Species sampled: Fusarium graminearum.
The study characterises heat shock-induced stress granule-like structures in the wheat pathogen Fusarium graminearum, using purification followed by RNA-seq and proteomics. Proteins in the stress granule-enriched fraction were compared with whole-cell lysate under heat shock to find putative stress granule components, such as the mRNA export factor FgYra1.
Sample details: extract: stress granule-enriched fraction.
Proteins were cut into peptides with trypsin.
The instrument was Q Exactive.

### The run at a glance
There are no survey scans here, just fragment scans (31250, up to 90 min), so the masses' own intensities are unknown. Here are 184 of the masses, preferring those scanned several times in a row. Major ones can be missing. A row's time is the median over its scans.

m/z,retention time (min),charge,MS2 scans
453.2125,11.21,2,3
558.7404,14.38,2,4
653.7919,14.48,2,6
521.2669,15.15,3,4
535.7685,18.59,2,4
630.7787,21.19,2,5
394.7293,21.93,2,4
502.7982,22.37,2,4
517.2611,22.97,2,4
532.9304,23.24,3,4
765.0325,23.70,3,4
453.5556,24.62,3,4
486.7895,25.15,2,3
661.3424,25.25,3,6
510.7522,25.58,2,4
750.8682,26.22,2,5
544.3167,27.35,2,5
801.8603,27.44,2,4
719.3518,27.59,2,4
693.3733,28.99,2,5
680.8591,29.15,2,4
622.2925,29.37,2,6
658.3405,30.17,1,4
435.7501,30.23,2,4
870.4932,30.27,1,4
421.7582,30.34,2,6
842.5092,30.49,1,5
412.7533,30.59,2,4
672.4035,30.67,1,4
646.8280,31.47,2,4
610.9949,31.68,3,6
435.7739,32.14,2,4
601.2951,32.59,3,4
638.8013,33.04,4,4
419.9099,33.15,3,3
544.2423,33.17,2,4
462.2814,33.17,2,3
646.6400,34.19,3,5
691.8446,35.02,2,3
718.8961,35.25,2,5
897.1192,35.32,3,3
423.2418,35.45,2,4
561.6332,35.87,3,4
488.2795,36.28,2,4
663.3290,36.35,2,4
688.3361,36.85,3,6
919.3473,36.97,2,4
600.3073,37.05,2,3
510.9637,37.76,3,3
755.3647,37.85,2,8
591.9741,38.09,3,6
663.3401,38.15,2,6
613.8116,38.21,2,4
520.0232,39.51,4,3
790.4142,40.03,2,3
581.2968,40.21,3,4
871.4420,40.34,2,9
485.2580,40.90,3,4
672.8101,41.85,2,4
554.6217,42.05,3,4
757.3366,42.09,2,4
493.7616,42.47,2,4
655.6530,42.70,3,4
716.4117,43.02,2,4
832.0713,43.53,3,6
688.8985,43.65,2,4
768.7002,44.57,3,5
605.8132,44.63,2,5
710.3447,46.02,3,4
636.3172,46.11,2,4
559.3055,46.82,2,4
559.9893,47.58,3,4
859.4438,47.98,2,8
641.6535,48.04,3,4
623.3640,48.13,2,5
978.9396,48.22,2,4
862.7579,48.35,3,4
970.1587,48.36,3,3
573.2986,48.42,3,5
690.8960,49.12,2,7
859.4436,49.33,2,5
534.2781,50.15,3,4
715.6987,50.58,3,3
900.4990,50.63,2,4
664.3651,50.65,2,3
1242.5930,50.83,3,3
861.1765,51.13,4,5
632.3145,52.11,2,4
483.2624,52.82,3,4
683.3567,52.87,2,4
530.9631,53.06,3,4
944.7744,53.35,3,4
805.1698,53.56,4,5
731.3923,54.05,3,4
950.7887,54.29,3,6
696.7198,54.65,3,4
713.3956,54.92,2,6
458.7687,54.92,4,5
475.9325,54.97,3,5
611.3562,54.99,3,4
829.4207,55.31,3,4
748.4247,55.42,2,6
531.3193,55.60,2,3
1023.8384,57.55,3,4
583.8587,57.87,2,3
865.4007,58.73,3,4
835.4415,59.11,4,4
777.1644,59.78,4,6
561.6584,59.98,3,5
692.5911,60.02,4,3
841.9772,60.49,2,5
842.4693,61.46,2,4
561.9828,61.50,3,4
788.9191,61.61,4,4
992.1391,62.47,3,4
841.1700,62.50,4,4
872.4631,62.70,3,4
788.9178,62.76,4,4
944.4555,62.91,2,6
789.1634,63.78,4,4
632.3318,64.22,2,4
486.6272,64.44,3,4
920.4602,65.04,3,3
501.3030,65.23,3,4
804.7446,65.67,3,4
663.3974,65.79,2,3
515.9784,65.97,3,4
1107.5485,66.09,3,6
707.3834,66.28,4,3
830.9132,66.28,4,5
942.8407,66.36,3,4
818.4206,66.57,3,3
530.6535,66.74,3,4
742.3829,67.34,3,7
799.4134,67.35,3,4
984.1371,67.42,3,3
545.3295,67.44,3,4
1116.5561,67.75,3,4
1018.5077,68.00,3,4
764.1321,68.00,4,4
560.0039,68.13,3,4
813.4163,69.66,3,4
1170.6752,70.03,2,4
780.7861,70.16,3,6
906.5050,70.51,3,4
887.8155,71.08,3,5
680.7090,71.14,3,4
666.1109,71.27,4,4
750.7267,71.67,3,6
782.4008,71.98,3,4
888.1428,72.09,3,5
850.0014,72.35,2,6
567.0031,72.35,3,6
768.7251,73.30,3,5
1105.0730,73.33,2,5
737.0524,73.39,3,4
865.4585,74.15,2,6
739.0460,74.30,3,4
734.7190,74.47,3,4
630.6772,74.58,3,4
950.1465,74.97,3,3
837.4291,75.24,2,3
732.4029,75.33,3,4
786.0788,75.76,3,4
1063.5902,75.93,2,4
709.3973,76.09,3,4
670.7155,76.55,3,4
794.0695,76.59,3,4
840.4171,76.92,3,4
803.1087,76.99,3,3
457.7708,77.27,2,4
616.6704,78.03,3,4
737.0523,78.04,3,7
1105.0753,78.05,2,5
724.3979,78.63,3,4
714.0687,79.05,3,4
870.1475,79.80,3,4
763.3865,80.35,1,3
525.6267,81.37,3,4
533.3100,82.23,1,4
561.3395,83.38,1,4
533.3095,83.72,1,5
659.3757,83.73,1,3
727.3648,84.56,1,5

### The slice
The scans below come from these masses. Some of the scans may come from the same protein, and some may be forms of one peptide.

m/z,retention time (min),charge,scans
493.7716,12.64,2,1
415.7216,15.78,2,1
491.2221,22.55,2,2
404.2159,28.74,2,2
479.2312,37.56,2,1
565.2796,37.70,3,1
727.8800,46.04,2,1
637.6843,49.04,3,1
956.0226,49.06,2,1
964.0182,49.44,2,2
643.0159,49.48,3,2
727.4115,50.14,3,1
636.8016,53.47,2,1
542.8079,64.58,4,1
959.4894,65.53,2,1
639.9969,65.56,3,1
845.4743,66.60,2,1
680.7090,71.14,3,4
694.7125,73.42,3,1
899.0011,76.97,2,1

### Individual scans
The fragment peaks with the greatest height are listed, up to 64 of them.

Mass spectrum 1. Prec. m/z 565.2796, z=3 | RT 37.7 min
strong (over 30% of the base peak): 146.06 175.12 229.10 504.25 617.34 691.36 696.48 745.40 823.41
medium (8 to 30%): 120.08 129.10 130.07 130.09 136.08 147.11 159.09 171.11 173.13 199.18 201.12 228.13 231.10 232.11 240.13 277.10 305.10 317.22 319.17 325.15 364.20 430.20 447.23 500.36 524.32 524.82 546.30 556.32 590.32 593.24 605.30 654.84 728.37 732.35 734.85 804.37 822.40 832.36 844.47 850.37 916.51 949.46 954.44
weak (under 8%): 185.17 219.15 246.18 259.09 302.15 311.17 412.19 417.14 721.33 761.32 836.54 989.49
Fragment annotation:
175.12	y1 +R
319.17	y3 +GS
447.23	y4 +Q
504.25	y5 +G
617.34	y6 +I
745.40	y7 +Q
844.47	y8 +V
850.37	b7
302.15	y3-NH3
430.20	y4-NH3
728.37	y7-NH3
364.20	y7-H2O 2+
240.13	b2-H2O
761.32	b6-H2O
832.36	b7-H2O
136.08	imm Y
159.09	imm W
Candidates:
1) EKN[Deamidated]GYWAVQIGQGSR (90%)
Protein: Large ribosomal subunit protein uL3m (FUG_LOCUS289766, A0A4E9DEJ0, Gibberella zeae)

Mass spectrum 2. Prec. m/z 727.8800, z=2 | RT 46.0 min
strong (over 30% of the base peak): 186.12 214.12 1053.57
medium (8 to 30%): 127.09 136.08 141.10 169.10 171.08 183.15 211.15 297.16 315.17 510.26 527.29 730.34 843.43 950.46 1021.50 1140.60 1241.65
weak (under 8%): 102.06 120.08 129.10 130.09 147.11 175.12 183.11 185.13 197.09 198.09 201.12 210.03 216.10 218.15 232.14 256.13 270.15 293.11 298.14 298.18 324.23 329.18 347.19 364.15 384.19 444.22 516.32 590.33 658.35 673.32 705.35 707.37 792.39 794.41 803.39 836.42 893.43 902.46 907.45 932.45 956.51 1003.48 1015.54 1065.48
Fragment annotation:
147.11	y1 +K
218.15	y2 +A
347.19	y3 +E
510.26	y4 +Y
673.32	y5 +Y
730.34	y6 +G
843.43	y7 +L
956.51	y8 +L
1053.57	y9 +P
527.29	y9 2+
1140.60	y10 +S
1241.65	y11 +T
214.12	b2 +NV
315.17	b3 +T
129.10	y1-H2O
130.09	y1-NH3
201.12	y2-NH3
329.18	y3-H2O
197.09	b2-NH3
297.16	b3-H2O
298.14	b3-NH3
384.19	b4-H2O
186.12	a2
183.15	internal PL-CO
211.15	internal PL
293.11	internal YE
298.18	internal SPL
324.23	internal PLL
364.15	internal YEA
707.37	internal PLLGYY
102.06	imm E
136.08	imm Y
Candidates:
1) NVTSPLLGYYEAK (99%)
Protein: Large ribosomal subunit protein uL3m (FUG_LOCUS289766, A0A4E9DEJ0, Gibberella zeae)

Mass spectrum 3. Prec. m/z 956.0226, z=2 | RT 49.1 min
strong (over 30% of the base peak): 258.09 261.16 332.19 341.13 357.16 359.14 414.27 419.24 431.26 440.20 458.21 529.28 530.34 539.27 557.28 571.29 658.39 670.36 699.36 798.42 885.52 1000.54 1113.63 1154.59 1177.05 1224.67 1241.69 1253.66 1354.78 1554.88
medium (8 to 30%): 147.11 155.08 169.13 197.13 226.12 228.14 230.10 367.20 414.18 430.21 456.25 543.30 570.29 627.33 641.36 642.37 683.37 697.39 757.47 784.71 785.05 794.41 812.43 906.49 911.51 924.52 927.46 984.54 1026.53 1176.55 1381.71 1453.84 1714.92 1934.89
Fragment annotation:
147.11	y1 +K
261.16	y2 +N
332.19	y3 +A
431.26	y4 +V
530.34	y5 +V
658.39	y6 +Q
885.52	y8 +QV
1000.54	y9 +D
1113.63	y10 +L
1241.69	y11 +Q
1354.78	y12 +L
1453.84	y13 +V
1554.88	y14 +T
1714.92	y15 +C[Carbamidomethyl]
906.49	y16 2+ +P
197.13	b2 +VP
357.16	b3 +C[Carbamidomethyl]
458.21	b4 +T
557.28	b5 +V
670.36	b6 +L
798.42	b7 +Q
911.51	b8 +L
1026.53	b9 +D
1154.59	b10 +Q
1253.66	b11 +V
1381.71	b12 +Q
641.36	y6-NH3
1224.67	y11-NH3
440.20	b4-H2O
539.27	b5-H2O
169.13	a2
430.21	a4
529.28	a5
642.37	a6
228.14	internal QV
230.10	internal PC[Carbamidomethyl]-CO
258.09	internal PC[Carbamidomethyl]
341.13	internal PC[Carbamidomethyl]T-H2O
359.14	internal PC[Carbamidomethyl]T
456.25	internal LDQV
571.29	internal PC[Carbamidomethyl]TVL
Candidates:
1) VPC[Carbamidomethyl]TVLQLDQVQVVANK (99%)
Protein: Large ribosomal subunit protein uL3m (FUG_LOCUS289766, A0A4E9DEJ0, Gibberella zeae)

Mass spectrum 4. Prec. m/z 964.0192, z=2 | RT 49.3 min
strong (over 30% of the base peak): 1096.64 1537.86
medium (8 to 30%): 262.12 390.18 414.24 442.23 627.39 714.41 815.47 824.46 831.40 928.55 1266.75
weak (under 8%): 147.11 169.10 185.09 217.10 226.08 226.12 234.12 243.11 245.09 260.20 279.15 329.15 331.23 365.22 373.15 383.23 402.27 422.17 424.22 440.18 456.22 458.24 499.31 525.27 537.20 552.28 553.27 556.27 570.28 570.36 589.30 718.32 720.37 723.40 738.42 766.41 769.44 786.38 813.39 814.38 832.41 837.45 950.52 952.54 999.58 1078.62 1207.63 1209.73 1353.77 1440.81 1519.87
Fragment annotation:
147.11	y1 +K
260.20	y2 +L
331.23	y3 +A
402.27	y4 +A
570.36	y6 +PA
627.39	y7 +G
714.41	y8 +S
815.47	y9 +T
928.55	y10 +L
999.58	y11 +A
1096.64	y12 +P
1209.73	y13 +L
1266.75	y14 +G
1353.77	y15 +S
1440.81	y16 +S
1537.86	y17 +P
769.44	y17 2+
262.12	b2 +FN
390.18	b3 +Q
718.32	b7
831.40	b8 +L
1078.62	y12-H2O
1519.87	y17-H2O
824.46	y18-H2O 2+
245.09	b2-NH3
373.15	b3-NH3
813.39	b8-H2O
814.38	b8-NH3
234.12	a2
169.10	internal PA
185.09	internal PS
226.12	internal QP
243.11	internal NQ
329.15	internal PSSG
383.23	internal PALT
442.23	internal PSSGL
Candidates:
1) FNQPSSGLPALTSGPAAALK (99%)
Protein: Large ribosomal subunit protein uL3m (FUG_LOCUS289766, A0A4E9DEJ0, Gibberella zeae)

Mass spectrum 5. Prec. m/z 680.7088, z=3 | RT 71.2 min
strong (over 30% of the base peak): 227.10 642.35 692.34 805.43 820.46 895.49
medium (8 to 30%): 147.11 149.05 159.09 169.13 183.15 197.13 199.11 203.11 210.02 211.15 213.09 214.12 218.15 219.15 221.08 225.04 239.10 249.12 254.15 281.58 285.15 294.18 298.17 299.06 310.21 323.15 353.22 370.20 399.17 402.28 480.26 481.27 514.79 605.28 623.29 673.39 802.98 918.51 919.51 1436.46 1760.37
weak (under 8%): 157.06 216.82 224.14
Fragment annotation:
147.11	y1 +K
294.18	y2 +F
480.26	y3 +W
692.34	y5 +PD
805.43	y6 +L
918.51	y7 +I
642.35	b6
370.20	b7 2+ +P
895.49	b9 +VG
514.79	y8-H2O 2+
227.10	b2-NH3
820.46	b8-H2O
169.13	internal PV-CO
183.15	internal LP-CO
197.13	internal PV
211.15	internal LP
213.09	internal PD
254.15	internal PVG
285.15	internal GVQ
310.21	internal LPV
353.22	internal PVGV
399.17	internal PDW
481.27	internal PVGVQ
159.09	imm W
Candidates:
1) DKDGLLPVGVQILPDWFK (99%)
Protein: Large ribosomal subunit protein uL3m (FUG_LOCUS289766, A0A4E9DEJ0, Gibberella zeae)

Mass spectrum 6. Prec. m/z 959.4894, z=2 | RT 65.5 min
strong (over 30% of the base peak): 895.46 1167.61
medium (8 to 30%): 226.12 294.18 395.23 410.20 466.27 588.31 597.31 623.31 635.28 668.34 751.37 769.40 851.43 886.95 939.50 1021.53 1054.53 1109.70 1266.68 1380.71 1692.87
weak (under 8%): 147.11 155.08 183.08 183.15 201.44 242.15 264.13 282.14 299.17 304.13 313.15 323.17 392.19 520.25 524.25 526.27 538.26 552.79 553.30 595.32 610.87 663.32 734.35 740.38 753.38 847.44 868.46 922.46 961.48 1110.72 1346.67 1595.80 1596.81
Fragment annotation:
147.11	y1 +K
294.18	y2 +F
395.23	y3 +T
466.27	y4 +A
597.31	y5 +M
668.34	y6 +A
769.40	y7 +T
868.46	y8 +V
939.50	y9 +A
1054.53	y10 +D
1167.61	y11 +L
1266.68	y12 +V
1380.71	y13 +N
1595.80	y15 +SQ
1692.87	y16 +P
895.46	y17 2+ +P
226.12	b3 +AGP
323.17	b4 +P
410.20	b5 +S
538.26	b6 +Q
751.37	b8 +NV
851.43	y8-NH3
922.46	y9-NH3
886.95	y17-NH3 2+
392.19	b5-H2O
520.25	b6-H2O
635.28	b7-NH3
734.35	b8-NH3
847.44	b9-NH3
961.48	b10-H2O
155.08	internal GP
264.13	internal PPS-H2O
282.14	internal PPS
304.13	internal TAM
313.15	internal PSQ
524.25	internal PPSQN
623.31	internal PPSQNV
1596.81	y15 13C
Candidates:
1) AGPPSQNVLDAVTAMATFK (99%)
Protein: MFS maltose permease (FUG_LOCUS392088, A0A4U9F0J8, Gibberella zeae)

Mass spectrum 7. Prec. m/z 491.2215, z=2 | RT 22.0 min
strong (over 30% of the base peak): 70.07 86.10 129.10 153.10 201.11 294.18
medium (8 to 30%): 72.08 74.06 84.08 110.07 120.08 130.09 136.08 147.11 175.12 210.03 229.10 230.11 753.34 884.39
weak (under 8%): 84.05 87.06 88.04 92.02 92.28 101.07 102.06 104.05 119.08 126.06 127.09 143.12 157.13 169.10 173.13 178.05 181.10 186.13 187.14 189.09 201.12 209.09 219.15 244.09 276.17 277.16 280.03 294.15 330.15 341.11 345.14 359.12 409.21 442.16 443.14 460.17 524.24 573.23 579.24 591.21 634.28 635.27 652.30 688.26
Fragment annotation: no assignments
Candidates: not identified

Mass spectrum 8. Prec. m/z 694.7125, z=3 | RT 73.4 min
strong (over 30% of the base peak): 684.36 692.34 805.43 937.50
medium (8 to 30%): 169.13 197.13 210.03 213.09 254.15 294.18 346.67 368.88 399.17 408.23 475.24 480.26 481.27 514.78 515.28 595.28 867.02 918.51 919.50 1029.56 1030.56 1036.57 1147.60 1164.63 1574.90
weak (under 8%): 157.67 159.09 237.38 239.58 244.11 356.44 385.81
Compared with scan 5, the neutral mass is about 42.01 Da heavier. Recurring here: that scan's y2, y3, y5, y6 and y7. Moved by the same mass: scan 5's b6 to 684.36, b9 to 937.50.
Fragment annotation:
294.18	y2 +FK
480.26	y3 +W
595.28	y4 +D
692.34	y5 +P
346.67	y5 2+
805.43	y6 +L
918.51	y7 +I
684.36	b6
937.50	b9 +PVG
1036.57	b10 +V
1164.63	b11 +Q
1029.56	y8-NH3
514.78	y8-H2O 2+
1147.60	b11-NH3
169.13	internal PV-CO
197.13	internal PV
213.09	internal PD
254.15	internal PVG
399.17	internal PDW
159.09	imm W
919.50	y7 13C
1030.56	y8-NH3 13C
Candidates:
1) [Acetyl]-DKDGLLPVGVQILPDWFK (75%)
2) something unlisted (25%)
Protein: Large ribosomal subunit protein uL3m (FUG_LOCUS289766, A0A4E9DEJ0, Gibberella zeae), if the peptide is right

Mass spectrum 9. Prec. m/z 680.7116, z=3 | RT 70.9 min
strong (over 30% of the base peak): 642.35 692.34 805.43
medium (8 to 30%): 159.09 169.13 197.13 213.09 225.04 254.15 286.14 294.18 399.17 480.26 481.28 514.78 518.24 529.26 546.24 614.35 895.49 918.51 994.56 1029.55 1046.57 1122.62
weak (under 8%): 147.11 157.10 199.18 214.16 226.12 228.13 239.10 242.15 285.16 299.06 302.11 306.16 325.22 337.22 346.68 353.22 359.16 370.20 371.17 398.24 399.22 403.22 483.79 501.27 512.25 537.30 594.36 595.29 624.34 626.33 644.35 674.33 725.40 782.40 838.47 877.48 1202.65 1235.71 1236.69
The same precursor as scan 5 and at about the same time. The peaks in common include that scan's b7 2+, b9, y1, y2, y3, y5, y6 and y7.
Fragment annotation:
147.11	y1 +K
294.18	y2 +F
480.26	y3 +W
595.29	y4 +D
692.34	y5 +P
346.68	y5 2+
805.43	y6 +L
403.22	y6 2+
918.51	y7 +I
1046.57	y8 +Q
1202.65	y10 +GV
359.16	b3 +DKD
529.26	b5 +GL
642.35	b6 +L
370.20	b7 2+ +P
838.47	b8 +V
895.49	b9 +G
994.56	b10 +V
1122.62	b11 +Q
1235.71	b12 +I
674.33	y5-H2O
1029.55	y8-NH3
514.78	y8-H2O 2+
226.12	b2-H2O
624.34	b6-H2O
877.48	b9-H2O
501.27	a5
614.35	a6
157.10	internal VG
169.13	internal PV-CO
197.13	internal PV
213.09	internal PD
214.16	internal QI-CO
228.13	internal VQ
242.15	internal QI
254.15	internal PVG
285.16	internal GVQ
286.14	internal DGL
302.11	internal DW
353.22	internal PVGV
398.24	internal GVQI
399.17	internal PDW
399.22	internal DGLL
481.28	internal PVGVQ
512.25	internal LPDW
546.24	internal PDWF
594.36	internal PVGVQI
159.09	imm W
Candidates:
1) DKDGLLPVGVQILPDWFK (99%)
Protein: Large ribosomal subunit protein uL3m (FUG_LOCUS289766, A0A4E9DEJ0, Gibberella zeae)

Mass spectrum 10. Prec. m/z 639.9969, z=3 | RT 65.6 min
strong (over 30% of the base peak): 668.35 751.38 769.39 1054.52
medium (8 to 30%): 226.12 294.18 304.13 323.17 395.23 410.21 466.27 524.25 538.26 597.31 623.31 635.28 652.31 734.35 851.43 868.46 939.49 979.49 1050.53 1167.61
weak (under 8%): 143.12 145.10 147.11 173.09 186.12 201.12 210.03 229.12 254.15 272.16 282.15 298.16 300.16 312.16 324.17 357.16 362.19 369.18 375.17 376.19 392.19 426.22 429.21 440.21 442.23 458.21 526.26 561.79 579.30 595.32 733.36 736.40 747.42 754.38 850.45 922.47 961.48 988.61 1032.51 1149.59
The same neutral mass as scan 6, at another charge and at about the same time. Recurring here: that scan's y4, y5, y6, y7, y8, y9, y10 and y11.
Fragment annotation:
147.11	y1 +K
294.18	y2 +F
395.23	y3 +T
466.27	y4 +A
597.31	y5 +M
668.35	y6 +A
769.39	y7 +T
868.46	y8 +V
939.49	y9 +A
1054.52	y10 +D
1167.61	y11 +L
226.12	b3 +AGP
323.17	b4 +P
410.21	b5 +S
538.26	b6 +Q
652.31	b7 +N
751.38	b8 +V
979.49	b10 +LD
1050.53	b11 +A
1149.59	b12 +V
579.30	y5-H2O
850.45	y8-H2O
851.43	y8-NH3
426.22	y8-NH3 2+
922.47	y9-NH3
392.19	b5-H2O
635.28	b7-NH3
733.36	b8-H2O
734.35	b8-NH3
961.48	b10-H2O
1032.51	b11-H2O
145.10	internal TA-CO
173.09	internal TA
201.12	internal VT
229.12	internal LD
254.15	internal AVT-H2O
272.16	internal AVT
282.15	internal PPS
300.16	internal LDA
304.13	internal TAM
375.17	internal TAMA
429.21	internal SQNV
442.23	internal NVLD
524.25	internal PPSQN
526.26	internal PSQNV
623.31	internal PPSQNV
Candidates:
1) AGPPSQNVLDAVTAMATFK (99%)
Protein: MFS maltose permease (FUG_LOCUS392088, A0A4U9F0J8, Gibberella zeae)

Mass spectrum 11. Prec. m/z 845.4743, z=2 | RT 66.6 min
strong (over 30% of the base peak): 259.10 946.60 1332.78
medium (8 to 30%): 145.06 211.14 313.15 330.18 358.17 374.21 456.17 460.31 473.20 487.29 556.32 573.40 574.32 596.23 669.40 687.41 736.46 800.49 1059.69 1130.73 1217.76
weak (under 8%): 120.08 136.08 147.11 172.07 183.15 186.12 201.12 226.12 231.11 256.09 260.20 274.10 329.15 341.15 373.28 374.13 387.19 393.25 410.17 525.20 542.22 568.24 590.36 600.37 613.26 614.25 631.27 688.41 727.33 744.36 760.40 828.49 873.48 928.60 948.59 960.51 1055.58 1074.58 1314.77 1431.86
Fragment annotation:
147.11	y1 +K
260.20	y2 +L
373.28	y3 +L
460.31	y4 +S
573.40	y5 +L
736.46	y6 +Y
946.60	y8 +PI
1059.69	y9 +L
1130.73	y10 +A
1217.76	y11 +S
1332.78	y12 +D
1431.86	y13 +V
145.06	b2 +SG
259.10	b3 +N
358.17	b4 +V
473.20	b5 +D
631.27	b7 +SA
744.36	b8 +L
928.60	y8-H2O
600.37	y11-H2O 2+
1314.77	y12-H2O
341.15	b4-NH3
456.17	b5-NH3
542.22	b6-H2O
613.26	b7-H2O
614.25	b7-NH3
727.33	b8-NH3
231.11	a3
330.18	a4
172.07	internal GN
183.15	internal LP-CO
201.12	internal LS
211.14	internal LP
256.09	internal DSA-H2O
274.10	internal DSA
329.15	internal NVD
374.21	internal PIY
387.19	internal DSAL
487.29	internal LPIY
574.32	internal PIYLS
687.41	internal PIYLSL
136.08	imm Y
Candidates:
1) SGNVDSALPIYLSLLK (99%)
Protein: MFS maltose permease (FUG_LOCUS392088, A0A4U9F0J8, Gibberella zeae)

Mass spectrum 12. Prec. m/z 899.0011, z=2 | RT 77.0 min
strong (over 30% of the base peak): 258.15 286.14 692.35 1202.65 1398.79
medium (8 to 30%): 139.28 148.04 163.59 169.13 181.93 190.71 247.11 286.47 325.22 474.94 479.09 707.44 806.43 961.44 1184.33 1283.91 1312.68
Against scan 9, this peptide measures about 243.13 Da lighter. The peaks in common include scan 9's y5 and y10. Shifted by that mass: scan 9's b5 to 286.14 (b3 here).
Fragment annotation:
692.35	y5
1202.65	y10
1398.79	y12 +PV
286.14	b3 +DGL
258.15	a3
Candidates:
1) DGLLPVGVQILPDWFK (90%)
Protein: Large ribosomal subunit protein uL3m (FUG_LOCUS289766, A0A4E9DEJ0, Gibberella zeae)

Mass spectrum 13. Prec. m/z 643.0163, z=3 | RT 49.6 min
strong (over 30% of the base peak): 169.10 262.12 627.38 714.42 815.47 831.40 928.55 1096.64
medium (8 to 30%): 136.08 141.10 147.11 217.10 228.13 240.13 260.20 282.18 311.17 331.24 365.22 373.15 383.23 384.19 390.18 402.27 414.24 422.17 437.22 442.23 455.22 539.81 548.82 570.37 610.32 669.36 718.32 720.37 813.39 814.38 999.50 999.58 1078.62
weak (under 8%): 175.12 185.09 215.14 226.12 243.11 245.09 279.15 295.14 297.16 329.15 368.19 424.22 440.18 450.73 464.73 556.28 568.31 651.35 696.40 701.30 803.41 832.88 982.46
Same neutral mass as scan 4, in a different charge state and at about the same time. The peaks in common include scan 4's y3, y4, y6, y7, y8, y9, y10 and y12.
Fragment annotation:
147.11	y1 +K
260.20	y2 +L
331.24	y3 +A
402.27	y4 +A
570.37	y6 +PA
627.38	y7 +G
714.42	y8 +S
815.47	y9 +T
928.55	y10 +L
1096.64	y12 +PA
548.82	y12 2+
262.12	b2 +FN
390.18	b3 +Q
718.32	b7
831.40	b8 +L
999.50	b10 +PA
696.40	y8-H2O
1078.62	y12-H2O
539.81	y12-H2O 2+
245.09	b2-NH3
373.15	b3-NH3
701.30	b7-NH3
813.39	b8-H2O
814.38	b8-NH3
982.46	b10-NH3
803.41	a8
141.10	internal PA-CO
169.10	internal PA
185.09	internal PS
215.14	internal LT
226.12	internal QP
240.13	internal PAA
243.11	internal NQ
282.18	internal LPA
297.16	internal GPAA
311.17	internal PAAA
329.15	internal PSSG
383.23	internal PALT
442.23	internal PSSGL
Candidates:
1) FNQPSSGLPALTSGPAAALK (99%)
Protein: Large ribosomal subunit protein uL3m (FUG_LOCUS289766, A0A4E9DEJ0, Gibberella zeae)

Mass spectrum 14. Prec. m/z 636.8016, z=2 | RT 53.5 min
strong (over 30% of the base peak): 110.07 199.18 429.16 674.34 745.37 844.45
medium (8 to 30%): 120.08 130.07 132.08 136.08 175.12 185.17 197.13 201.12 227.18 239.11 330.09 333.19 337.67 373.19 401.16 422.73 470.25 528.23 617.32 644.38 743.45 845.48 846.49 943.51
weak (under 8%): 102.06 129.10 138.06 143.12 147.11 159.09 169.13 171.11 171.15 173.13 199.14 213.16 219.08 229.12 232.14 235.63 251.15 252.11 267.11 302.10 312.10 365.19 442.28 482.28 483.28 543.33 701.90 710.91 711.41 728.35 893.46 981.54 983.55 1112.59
Fragment annotation: no assignments
Candidates: no confident match

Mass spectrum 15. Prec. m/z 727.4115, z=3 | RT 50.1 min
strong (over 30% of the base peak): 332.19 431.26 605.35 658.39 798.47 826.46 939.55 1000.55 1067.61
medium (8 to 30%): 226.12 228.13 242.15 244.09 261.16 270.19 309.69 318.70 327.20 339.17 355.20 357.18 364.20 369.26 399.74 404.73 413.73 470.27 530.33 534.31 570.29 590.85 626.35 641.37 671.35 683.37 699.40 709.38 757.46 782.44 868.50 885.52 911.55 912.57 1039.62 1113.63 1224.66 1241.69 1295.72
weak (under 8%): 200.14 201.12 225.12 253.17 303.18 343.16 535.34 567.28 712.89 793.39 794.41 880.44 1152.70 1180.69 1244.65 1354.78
Against scan 3, the neutral mass is about 269.18 Da heavier. Shared peaks include scan 3's y4, y5, y6, y8, y9, y10, y11 and y12. Moved by the same mass: that scan's b3 to 626.35 (b5 here), b5 to 826.46 (b7 here), b6 to 939.55 (b8 here), b7 to 1067.61 (b9 here), b8 to 1180.69 (b10 here).
Fragment annotation:
261.16	y2 +NK
332.19	y3 +A
431.26	y4 +V
530.33	y5 +V
658.39	y6 +Q
757.46	y7 +V
885.52	y8 +Q
1000.55	y9 +D
1113.63	y10 +L
1241.69	y11 +Q
1354.78	y12 +L
270.19	b2 +IR
369.26	b3 +V
626.35	b5 +PC[Carbamidomethyl]
364.20	b6 2+ +T
826.46	b7 +V
413.73	b7 2+
939.55	b8 +L
470.27	b8 2+
1067.61	b9 +Q
534.31	b9 2+
1180.69	b10 +L
590.85	b10 2+
1295.72	b11 +D
641.37	y6-NH3
868.50	y8-NH3
1224.66	y11-NH3
253.17	b2-NH3
709.38	b6-H2O
355.20	b6-H2O 2+
404.73	b7-H2O 2+
798.47	a7
911.55	a8
1039.62	a9
1152.70	a10
200.14	internal QV-CO
201.12	internal TV
228.13	internal QV
242.15	internal LQ
244.09	internal DQ
327.20	internal VQV
343.16	internal DQV
357.18	internal QLD
Candidates:
1) IRVPC[Carbamidomethyl]TVLQLDQVQVVANK (99%)
Protein: Large ribosomal subunit protein uL3m (FUG_LOCUS289766, A0A4E9DEJ0, Gibberella zeae)

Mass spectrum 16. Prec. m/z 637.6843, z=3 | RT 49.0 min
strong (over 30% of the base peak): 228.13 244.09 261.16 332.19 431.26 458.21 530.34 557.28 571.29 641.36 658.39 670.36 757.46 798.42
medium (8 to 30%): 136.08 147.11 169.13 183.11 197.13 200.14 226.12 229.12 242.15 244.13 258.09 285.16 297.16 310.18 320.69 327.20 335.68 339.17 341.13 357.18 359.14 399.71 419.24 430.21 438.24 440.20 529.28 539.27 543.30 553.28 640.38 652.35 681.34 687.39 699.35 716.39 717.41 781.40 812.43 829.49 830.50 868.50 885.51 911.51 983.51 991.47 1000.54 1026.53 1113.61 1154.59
The same neutral mass as scan 3, in a different charge state and at about the same time. Recurring here: that scan's y1, y2, y3, y4, y5, y6, y8 and y9.
Fragment annotation:
147.11	y1 +K
261.16	y2 +N
332.19	y3 +A
431.26	y4 +V
530.34	y5 +V
658.39	y6 +Q
757.46	y7 +V
885.51	y8 +Q
1000.54	y9 +D
197.13	b2 +VP
458.21	b4 +C[Carbamidomethyl]T
557.28	b5 +V
670.36	b6 +L
798.42	b7 +Q
911.51	b8 +L
1026.53	b9 +D
1154.59	b10 +Q
244.13	y2-NH3
641.36	y6-NH3
868.50	y8-NH3
983.51	y9-NH3
440.20	b4-H2O
539.27	b5-H2O
652.35	b6-H2O
781.40	b7-NH3
169.13	a2
430.21	a4
529.28	a5
200.14	internal QV-CO
228.13	internal QV
229.12	internal LD
242.15	internal LQ
244.09	internal DQ
258.09	internal PC[Carbamidomethyl]
285.16	internal VAN
327.20	internal VQV
341.13	internal PC[Carbamidomethyl]T-H2O
357.18	internal QLD
359.14	internal PC[Carbamidomethyl]T
571.29	internal PC[Carbamidomethyl]TVL
699.35	internal PC[Carbamidomethyl]TVLQ
Candidates:
1) VPC[Carbamidomethyl]TVLQLDQVQVVANK (85%)
2) PVC[Carbamidomethyl]TVLQLDQVQVVANK (10%)
Protein: Large ribosomal subunit protein uL3m (FUG_LOCUS289766, A0A4E9DEJ0, Gibberella zeae)

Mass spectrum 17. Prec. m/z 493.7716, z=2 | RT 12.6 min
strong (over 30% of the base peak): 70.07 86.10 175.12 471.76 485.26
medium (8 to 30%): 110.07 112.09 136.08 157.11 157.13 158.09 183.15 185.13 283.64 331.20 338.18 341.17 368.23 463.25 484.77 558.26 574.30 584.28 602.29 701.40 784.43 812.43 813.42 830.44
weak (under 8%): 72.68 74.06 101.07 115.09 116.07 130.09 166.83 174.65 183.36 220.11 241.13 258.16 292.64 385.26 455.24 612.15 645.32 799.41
Fragment annotation:
175.12	y1 +R
385.26	y3 +PL
701.40	y6 +NTT
830.44	y7 +E
602.29	b5
812.43	b7 +PL
157.11	y1-H2O
158.09	y1-NH3
368.23	y3-NH3
813.42	y7-NH3
584.28	b5-H2O
292.64	b5-H2O 2+
341.17	b6-H2O 2+
258.16	a2
574.30	a5
784.43	a7
484.77	precursor-H2O 2+
485.26	precursor-NH3 2+
70.07	imm P
74.06	imm T
86.10	imm L/I
112.09	imm R-NH3
Candidates:
1) RENTTPLR (98%)
Protein: Large ribosomal subunit protein uL3m (FUG_LOCUS289766, A0A4E9DEJ0, Gibberella zeae)

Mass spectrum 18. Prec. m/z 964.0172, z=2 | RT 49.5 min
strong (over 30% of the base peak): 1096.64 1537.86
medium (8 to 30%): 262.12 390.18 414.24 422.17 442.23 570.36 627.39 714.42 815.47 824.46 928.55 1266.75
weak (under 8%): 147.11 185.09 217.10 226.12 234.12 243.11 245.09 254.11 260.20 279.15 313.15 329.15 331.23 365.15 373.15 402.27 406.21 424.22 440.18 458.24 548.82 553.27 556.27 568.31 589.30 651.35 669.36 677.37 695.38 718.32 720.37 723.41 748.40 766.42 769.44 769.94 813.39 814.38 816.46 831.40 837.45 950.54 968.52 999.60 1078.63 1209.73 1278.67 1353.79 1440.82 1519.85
Same precursor as scan 4 and at about the same time. Recurring here: that scan's y11, y12, y13, y14, y15, y16, y17 and y17 2+.
Fragment annotation:
147.11	y1 +K
260.20	y2 +L
331.23	y3 +A
402.27	y4 +A
570.36	y6 +PA
627.39	y7 +G
714.42	y8 +S
815.47	y9 +T
928.55	y10 +L
999.60	y11 +A
1096.64	y12 +P
548.82	y12 2+
1209.73	y13 +L
1266.75	y14 +G
1353.79	y15 +S
1440.82	y16 +S
1537.86	y17 +P
769.44	y17 2+
262.12	b2 +FN
390.18	b3 +Q
718.32	b7
831.40	b8 +L
1078.63	y12-H2O
1519.85	y17-H2O
824.46	y18-H2O 2+
245.09	b2-NH3
373.15	b3-NH3
813.39	b8-H2O
814.38	b8-NH3
234.12	a2
185.09	internal PS
226.12	internal QP
243.11	internal NQ
313.15	internal QPS
329.15	internal PSSG
442.23	internal PSSGL
Candidates:
1) FNQPSSGLPALTSGPAAALK (99%)
Protein: Large ribosomal subunit protein uL3m (FUG_LOCUS289766, A0A4E9DEJ0, Gibberella zeae)

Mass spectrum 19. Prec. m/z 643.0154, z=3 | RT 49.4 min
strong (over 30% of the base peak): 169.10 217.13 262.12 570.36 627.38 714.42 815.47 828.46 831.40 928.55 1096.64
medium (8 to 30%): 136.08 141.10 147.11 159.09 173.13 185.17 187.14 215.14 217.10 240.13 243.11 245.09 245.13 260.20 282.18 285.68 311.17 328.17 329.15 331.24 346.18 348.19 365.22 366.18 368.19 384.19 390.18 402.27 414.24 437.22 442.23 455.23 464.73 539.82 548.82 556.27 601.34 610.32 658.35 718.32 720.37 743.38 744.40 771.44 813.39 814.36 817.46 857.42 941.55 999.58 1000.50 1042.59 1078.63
The same neutral mass as scan 4, at another charge and at about the same time. The peaks in common include that scan's y4, y6, y7, y8, y9, y10, y11 and y12.
Fragment annotation:
147.11	y1 +K
260.20	y2 +L
331.24	y3 +A
402.27	y4 +A
570.36	y6 +PA
285.68	y6 2+
627.38	y7 +G
714.42	y8 +S
815.47	y9 +T
928.55	y10 +L
999.58	y11 +A
1096.64	y12 +P
548.82	y12 2+
262.12	b2 +FN
390.18	b3 +Q
718.32	b7
831.40	b8 +L
1078.63	y12-H2O
539.82	y12-H2O 2+
245.09	b2-NH3
813.39	b8-H2O
141.10	internal PA-CO
169.10	internal PA
187.14	internal LT-CO
215.14	internal LT
240.13	internal PAA
243.11	internal NQ
282.18	internal LPA
311.17	internal PAAA
329.15	internal PSSG
442.23	internal PSSGL
Candidates:
1) FNQPSSGLPALTSGPAAALK (99%)
Protein: Large ribosomal subunit protein uL3m (FUG_LOCUS289766, A0A4E9DEJ0, Gibberella zeae)

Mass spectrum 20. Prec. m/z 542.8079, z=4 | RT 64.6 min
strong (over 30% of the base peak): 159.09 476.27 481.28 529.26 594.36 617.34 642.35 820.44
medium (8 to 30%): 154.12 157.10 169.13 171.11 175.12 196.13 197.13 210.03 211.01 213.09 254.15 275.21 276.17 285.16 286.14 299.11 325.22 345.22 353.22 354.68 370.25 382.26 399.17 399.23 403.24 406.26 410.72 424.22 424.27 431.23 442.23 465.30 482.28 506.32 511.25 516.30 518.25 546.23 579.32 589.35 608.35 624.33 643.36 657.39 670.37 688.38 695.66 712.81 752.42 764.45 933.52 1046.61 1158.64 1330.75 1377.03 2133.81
Relative to scan 9, this peptide measures about 128.09 Da heavier. The peaks in common include scan 9's b5 and b6. Shifted by that mass, divided by the ion's charge: that scan's y1 to 275.21 (y2 here), y3 to 608.35 (y4 here), y5 to 820.44 (y6 here), y5 2+ to 410.72 (y6 2+ here), y6 to 933.52 (y7 here).
Fragment annotation:
275.21	y2 +KK
608.35	y4 +WF
820.44	y6 +PD
410.72	y6 2+
933.52	y7 +L
1046.61	y8 +I
1330.75	y11 +GVQ
529.26	b5
642.35	b6 +L
579.32	y9-NH3 2+
511.25	b5-H2O
624.33	b6-H2O
254.15	internal PVG
285.16	internal GVQ
286.14	internal DGL
353.22	internal PVGV
399.17	internal PDW
399.23	internal DGLL
481.28	internal PVGVQ
594.36	internal PVGVQI
159.09	imm W
Candidates:
1) DKDGLLPVGVQILPDWFKK (90%)
Protein: Large ribosomal subunit protein uL3m (FUG_LOCUS289766, A0A4E9DEJ0, Gibberella zeae)

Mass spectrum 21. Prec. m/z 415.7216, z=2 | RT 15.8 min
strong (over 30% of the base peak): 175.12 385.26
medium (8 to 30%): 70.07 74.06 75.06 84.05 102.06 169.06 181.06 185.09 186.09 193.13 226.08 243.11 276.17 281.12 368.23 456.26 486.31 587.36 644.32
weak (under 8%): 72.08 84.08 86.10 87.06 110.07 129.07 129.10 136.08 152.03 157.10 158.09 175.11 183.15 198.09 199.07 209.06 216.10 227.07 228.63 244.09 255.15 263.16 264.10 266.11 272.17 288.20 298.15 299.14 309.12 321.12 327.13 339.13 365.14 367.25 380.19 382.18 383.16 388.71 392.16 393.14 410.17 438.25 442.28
Fragment annotation:
175.12	y1 +R
288.20	y2 +L
385.26	y3 +P
486.31	y4 +T
587.36	y5 +T
244.09	b2 +EN
158.09	y1-NH3
367.25	y3-H2O
368.23	y3-NH3
226.08	b2-H2O
227.07	b2-NH3
327.13	b3-H2O
102.06	a1
216.10	a2
70.07	imm P
74.06	imm T
84.05	imm E-H2O
86.10	imm L/I
87.06	imm N
Candidates:
1) ENTTPLR (99%)
Protein: Large ribosomal subunit protein uL3m (FUG_LOCUS289766, A0A4E9DEJ0, Gibberella zeae)

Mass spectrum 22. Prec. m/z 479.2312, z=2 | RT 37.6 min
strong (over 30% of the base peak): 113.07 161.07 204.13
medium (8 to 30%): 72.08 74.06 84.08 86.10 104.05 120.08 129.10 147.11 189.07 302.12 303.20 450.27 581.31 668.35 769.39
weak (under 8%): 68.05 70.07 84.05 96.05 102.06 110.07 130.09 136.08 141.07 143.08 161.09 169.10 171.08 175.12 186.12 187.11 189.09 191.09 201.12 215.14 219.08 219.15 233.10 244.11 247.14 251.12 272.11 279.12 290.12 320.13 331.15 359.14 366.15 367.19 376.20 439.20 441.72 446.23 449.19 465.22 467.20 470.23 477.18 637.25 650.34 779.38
Fragment annotation:
147.11	y1 +K
204.13	y2 +G
303.20	y3 +V
450.27	y4 +F
581.31	y5 +M
668.35	y6 +S
769.39	y7 +T
189.07	b2 +GM
290.12	b3 +T
129.10	y1-H2O
130.09	y1-NH3
186.12	y2-H2O
187.11	y2-NH3
650.34	y6-H2O
376.20	y7-H2O 2+
441.72	y8-H2O 2+
272.11	b3-H2O
359.14	b4-H2O
637.25	b6-H2O
161.07	a2
470.23	precursor-H2O 2+
161.09	internal TS-CO
171.08	internal TS-H2O
189.09	internal TS
191.09	internal SM-CO
219.08	internal SM
219.15	internal FV-CO
233.10	internal MT
247.14	internal FV
251.12	internal MF-CO
279.12	internal MF
302.12	internal MTS-H2O
320.13	internal MTS
366.15	internal SMF
465.22	internal SMFV
467.20	internal TSMF
72.08	imm V
74.06	imm T
84.08	imm K-NH3
104.05	imm M
120.08	imm F
Candidates:
1) GMTSMFVGK (99%)
Protein: Large ribosomal subunit protein uL3m (FUG_LOCUS289766, A0A4E9DEJ0, Gibberella zeae)

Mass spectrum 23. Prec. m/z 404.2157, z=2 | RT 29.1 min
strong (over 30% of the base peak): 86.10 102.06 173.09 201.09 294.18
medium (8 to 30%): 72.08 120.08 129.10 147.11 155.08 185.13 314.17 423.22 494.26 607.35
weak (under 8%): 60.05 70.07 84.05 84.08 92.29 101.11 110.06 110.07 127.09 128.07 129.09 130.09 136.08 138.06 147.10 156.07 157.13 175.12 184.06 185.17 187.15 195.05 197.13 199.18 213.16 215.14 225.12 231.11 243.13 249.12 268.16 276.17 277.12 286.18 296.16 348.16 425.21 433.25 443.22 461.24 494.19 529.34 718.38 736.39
Fragment annotation:
147.11	y1 +K
294.18	y2 +F
423.22	y3 +E
494.26	y4 +A
607.35	y5 +L
736.39	y6 +E
201.09	b2 +AE
314.17	b3 +L
129.10	y1-H2O
130.09	y1-NH3
276.17	y2-H2O
718.38	y6-H2O
296.16	b3-H2O
173.09	a2
286.18	a3
157.13	internal LA-CO
185.13	internal LA
215.14	internal EL-CO
225.12	internal EL-H2O
243.13	internal EL
249.12	internal EF-CO
277.12	internal EF
348.16	internal AEF
443.22	internal ELAE
461.24	internal LAEF
84.05	imm E-H2O
84.08	imm K-NH3
86.10	imm L/I
101.11	imm K
102.06	imm E
120.08	imm F
Candidates:
1) AELAEFK (99%)
Protein: Large ribosomal subunit protein uL3m (FUG_LOCUS289766, A0A4E9DEJ0, Gibberella zeae)

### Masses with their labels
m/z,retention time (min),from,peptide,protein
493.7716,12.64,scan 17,RENTTPLR,Large ribosomal subunit protein uL3m (A0A4E9DEJ0)
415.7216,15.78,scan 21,ENTTPLR,Large ribosomal subunit protein uL3m (A0A4E9DEJ0)
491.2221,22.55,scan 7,unknown,-
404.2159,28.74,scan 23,AELAEFK,Large ribosomal subunit protein uL3m (A0A4E9DEJ0)
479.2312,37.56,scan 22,GMTSMFVGK,Large ribosomal subunit protein uL3m (A0A4E9DEJ0)
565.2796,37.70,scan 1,EKN[Deamidated]GYWAVQIGQGSR,Large ribosomal subunit protein uL3m (A0A4E9DEJ0)
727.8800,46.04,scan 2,NVTSPLLGYYEAK,Large ribosomal subunit protein uL3m (A0A4E9DEJ0)
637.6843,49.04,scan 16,VPC[Carbamidomethyl]TVLQLDQVQVVANK,Large ribosomal subunit protein uL3m (A0A4E9DEJ0)
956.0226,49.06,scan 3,VPC[Carbamidomethyl]TVLQLDQVQVVANK,Large ribosomal subunit protein uL3m (A0A4E9DEJ0)
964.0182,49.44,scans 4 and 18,FNQPSSGLPALTSGPAAALK,Large ribosomal subunit protein uL3m (A0A4E9DEJ0)
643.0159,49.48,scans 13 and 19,FNQPSSGLPALTSGPAAALK,Large ribosomal subunit protein uL3m (A0A4E9DEJ0)
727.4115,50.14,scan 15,IRVPC[Carbamidomethyl]TVLQLDQVQVVANK,Large ribosomal subunit protein uL3m (A0A4E9DEJ0)
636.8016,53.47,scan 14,unknown,-
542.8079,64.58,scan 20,DKDGLLPVGVQILPDWFKK,Large ribosomal subunit protein uL3m (A0A4E9DEJ0)
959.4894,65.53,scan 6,AGPPSQNVLDAVTAMATFK,MFS maltose permease (A0A4U9F0J8)
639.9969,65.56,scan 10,AGPPSQNVLDAVTAMATFK,MFS maltose permease (A0A4U9F0J8)
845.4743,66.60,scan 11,SGNVDSALPIYLSLLK,MFS maltose permease (A0A4U9F0J8)
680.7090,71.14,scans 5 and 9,DKDGLLPVGVQILPDWFK,Large ribosomal subunit protein uL3m (A0A4E9DEJ0)
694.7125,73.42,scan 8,[Acetyl]-DKDGLLPVGVQILPDWFK (uncertain),"Large ribosomal subunit protein uL3m (A0A4E9DEJ0), if the peptide is right"
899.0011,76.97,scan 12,DGLLPVGVQILPDWFK,Large ribosomal subunit protein uL3m (A0A4E9DEJ0)

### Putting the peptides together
- Scans 1, 2, 3, 4, 5, 9, 12, 13, 15, 16, 17, 18, 19, 20, 21, 22 and 23: 12 peptides of Large ribosomal subunit protein uL3m (FUG_LOCUS289766, A0A4E9DEJ0, Gibberella zeae). These scans cover residues 48-67, 69-76, 85-112, 115-129, 133-145, 151-157 and 160-178 of its 332 residues. Scan 8 may belong here too.
- Scans 6, 10 and 11: 2 peptides of MFS maltose permease (FUG_LOCUS392088, A0A4U9F0J8, Gibberella zeae). These scans cover residues 326-344 and 347-362 of its 553 residues.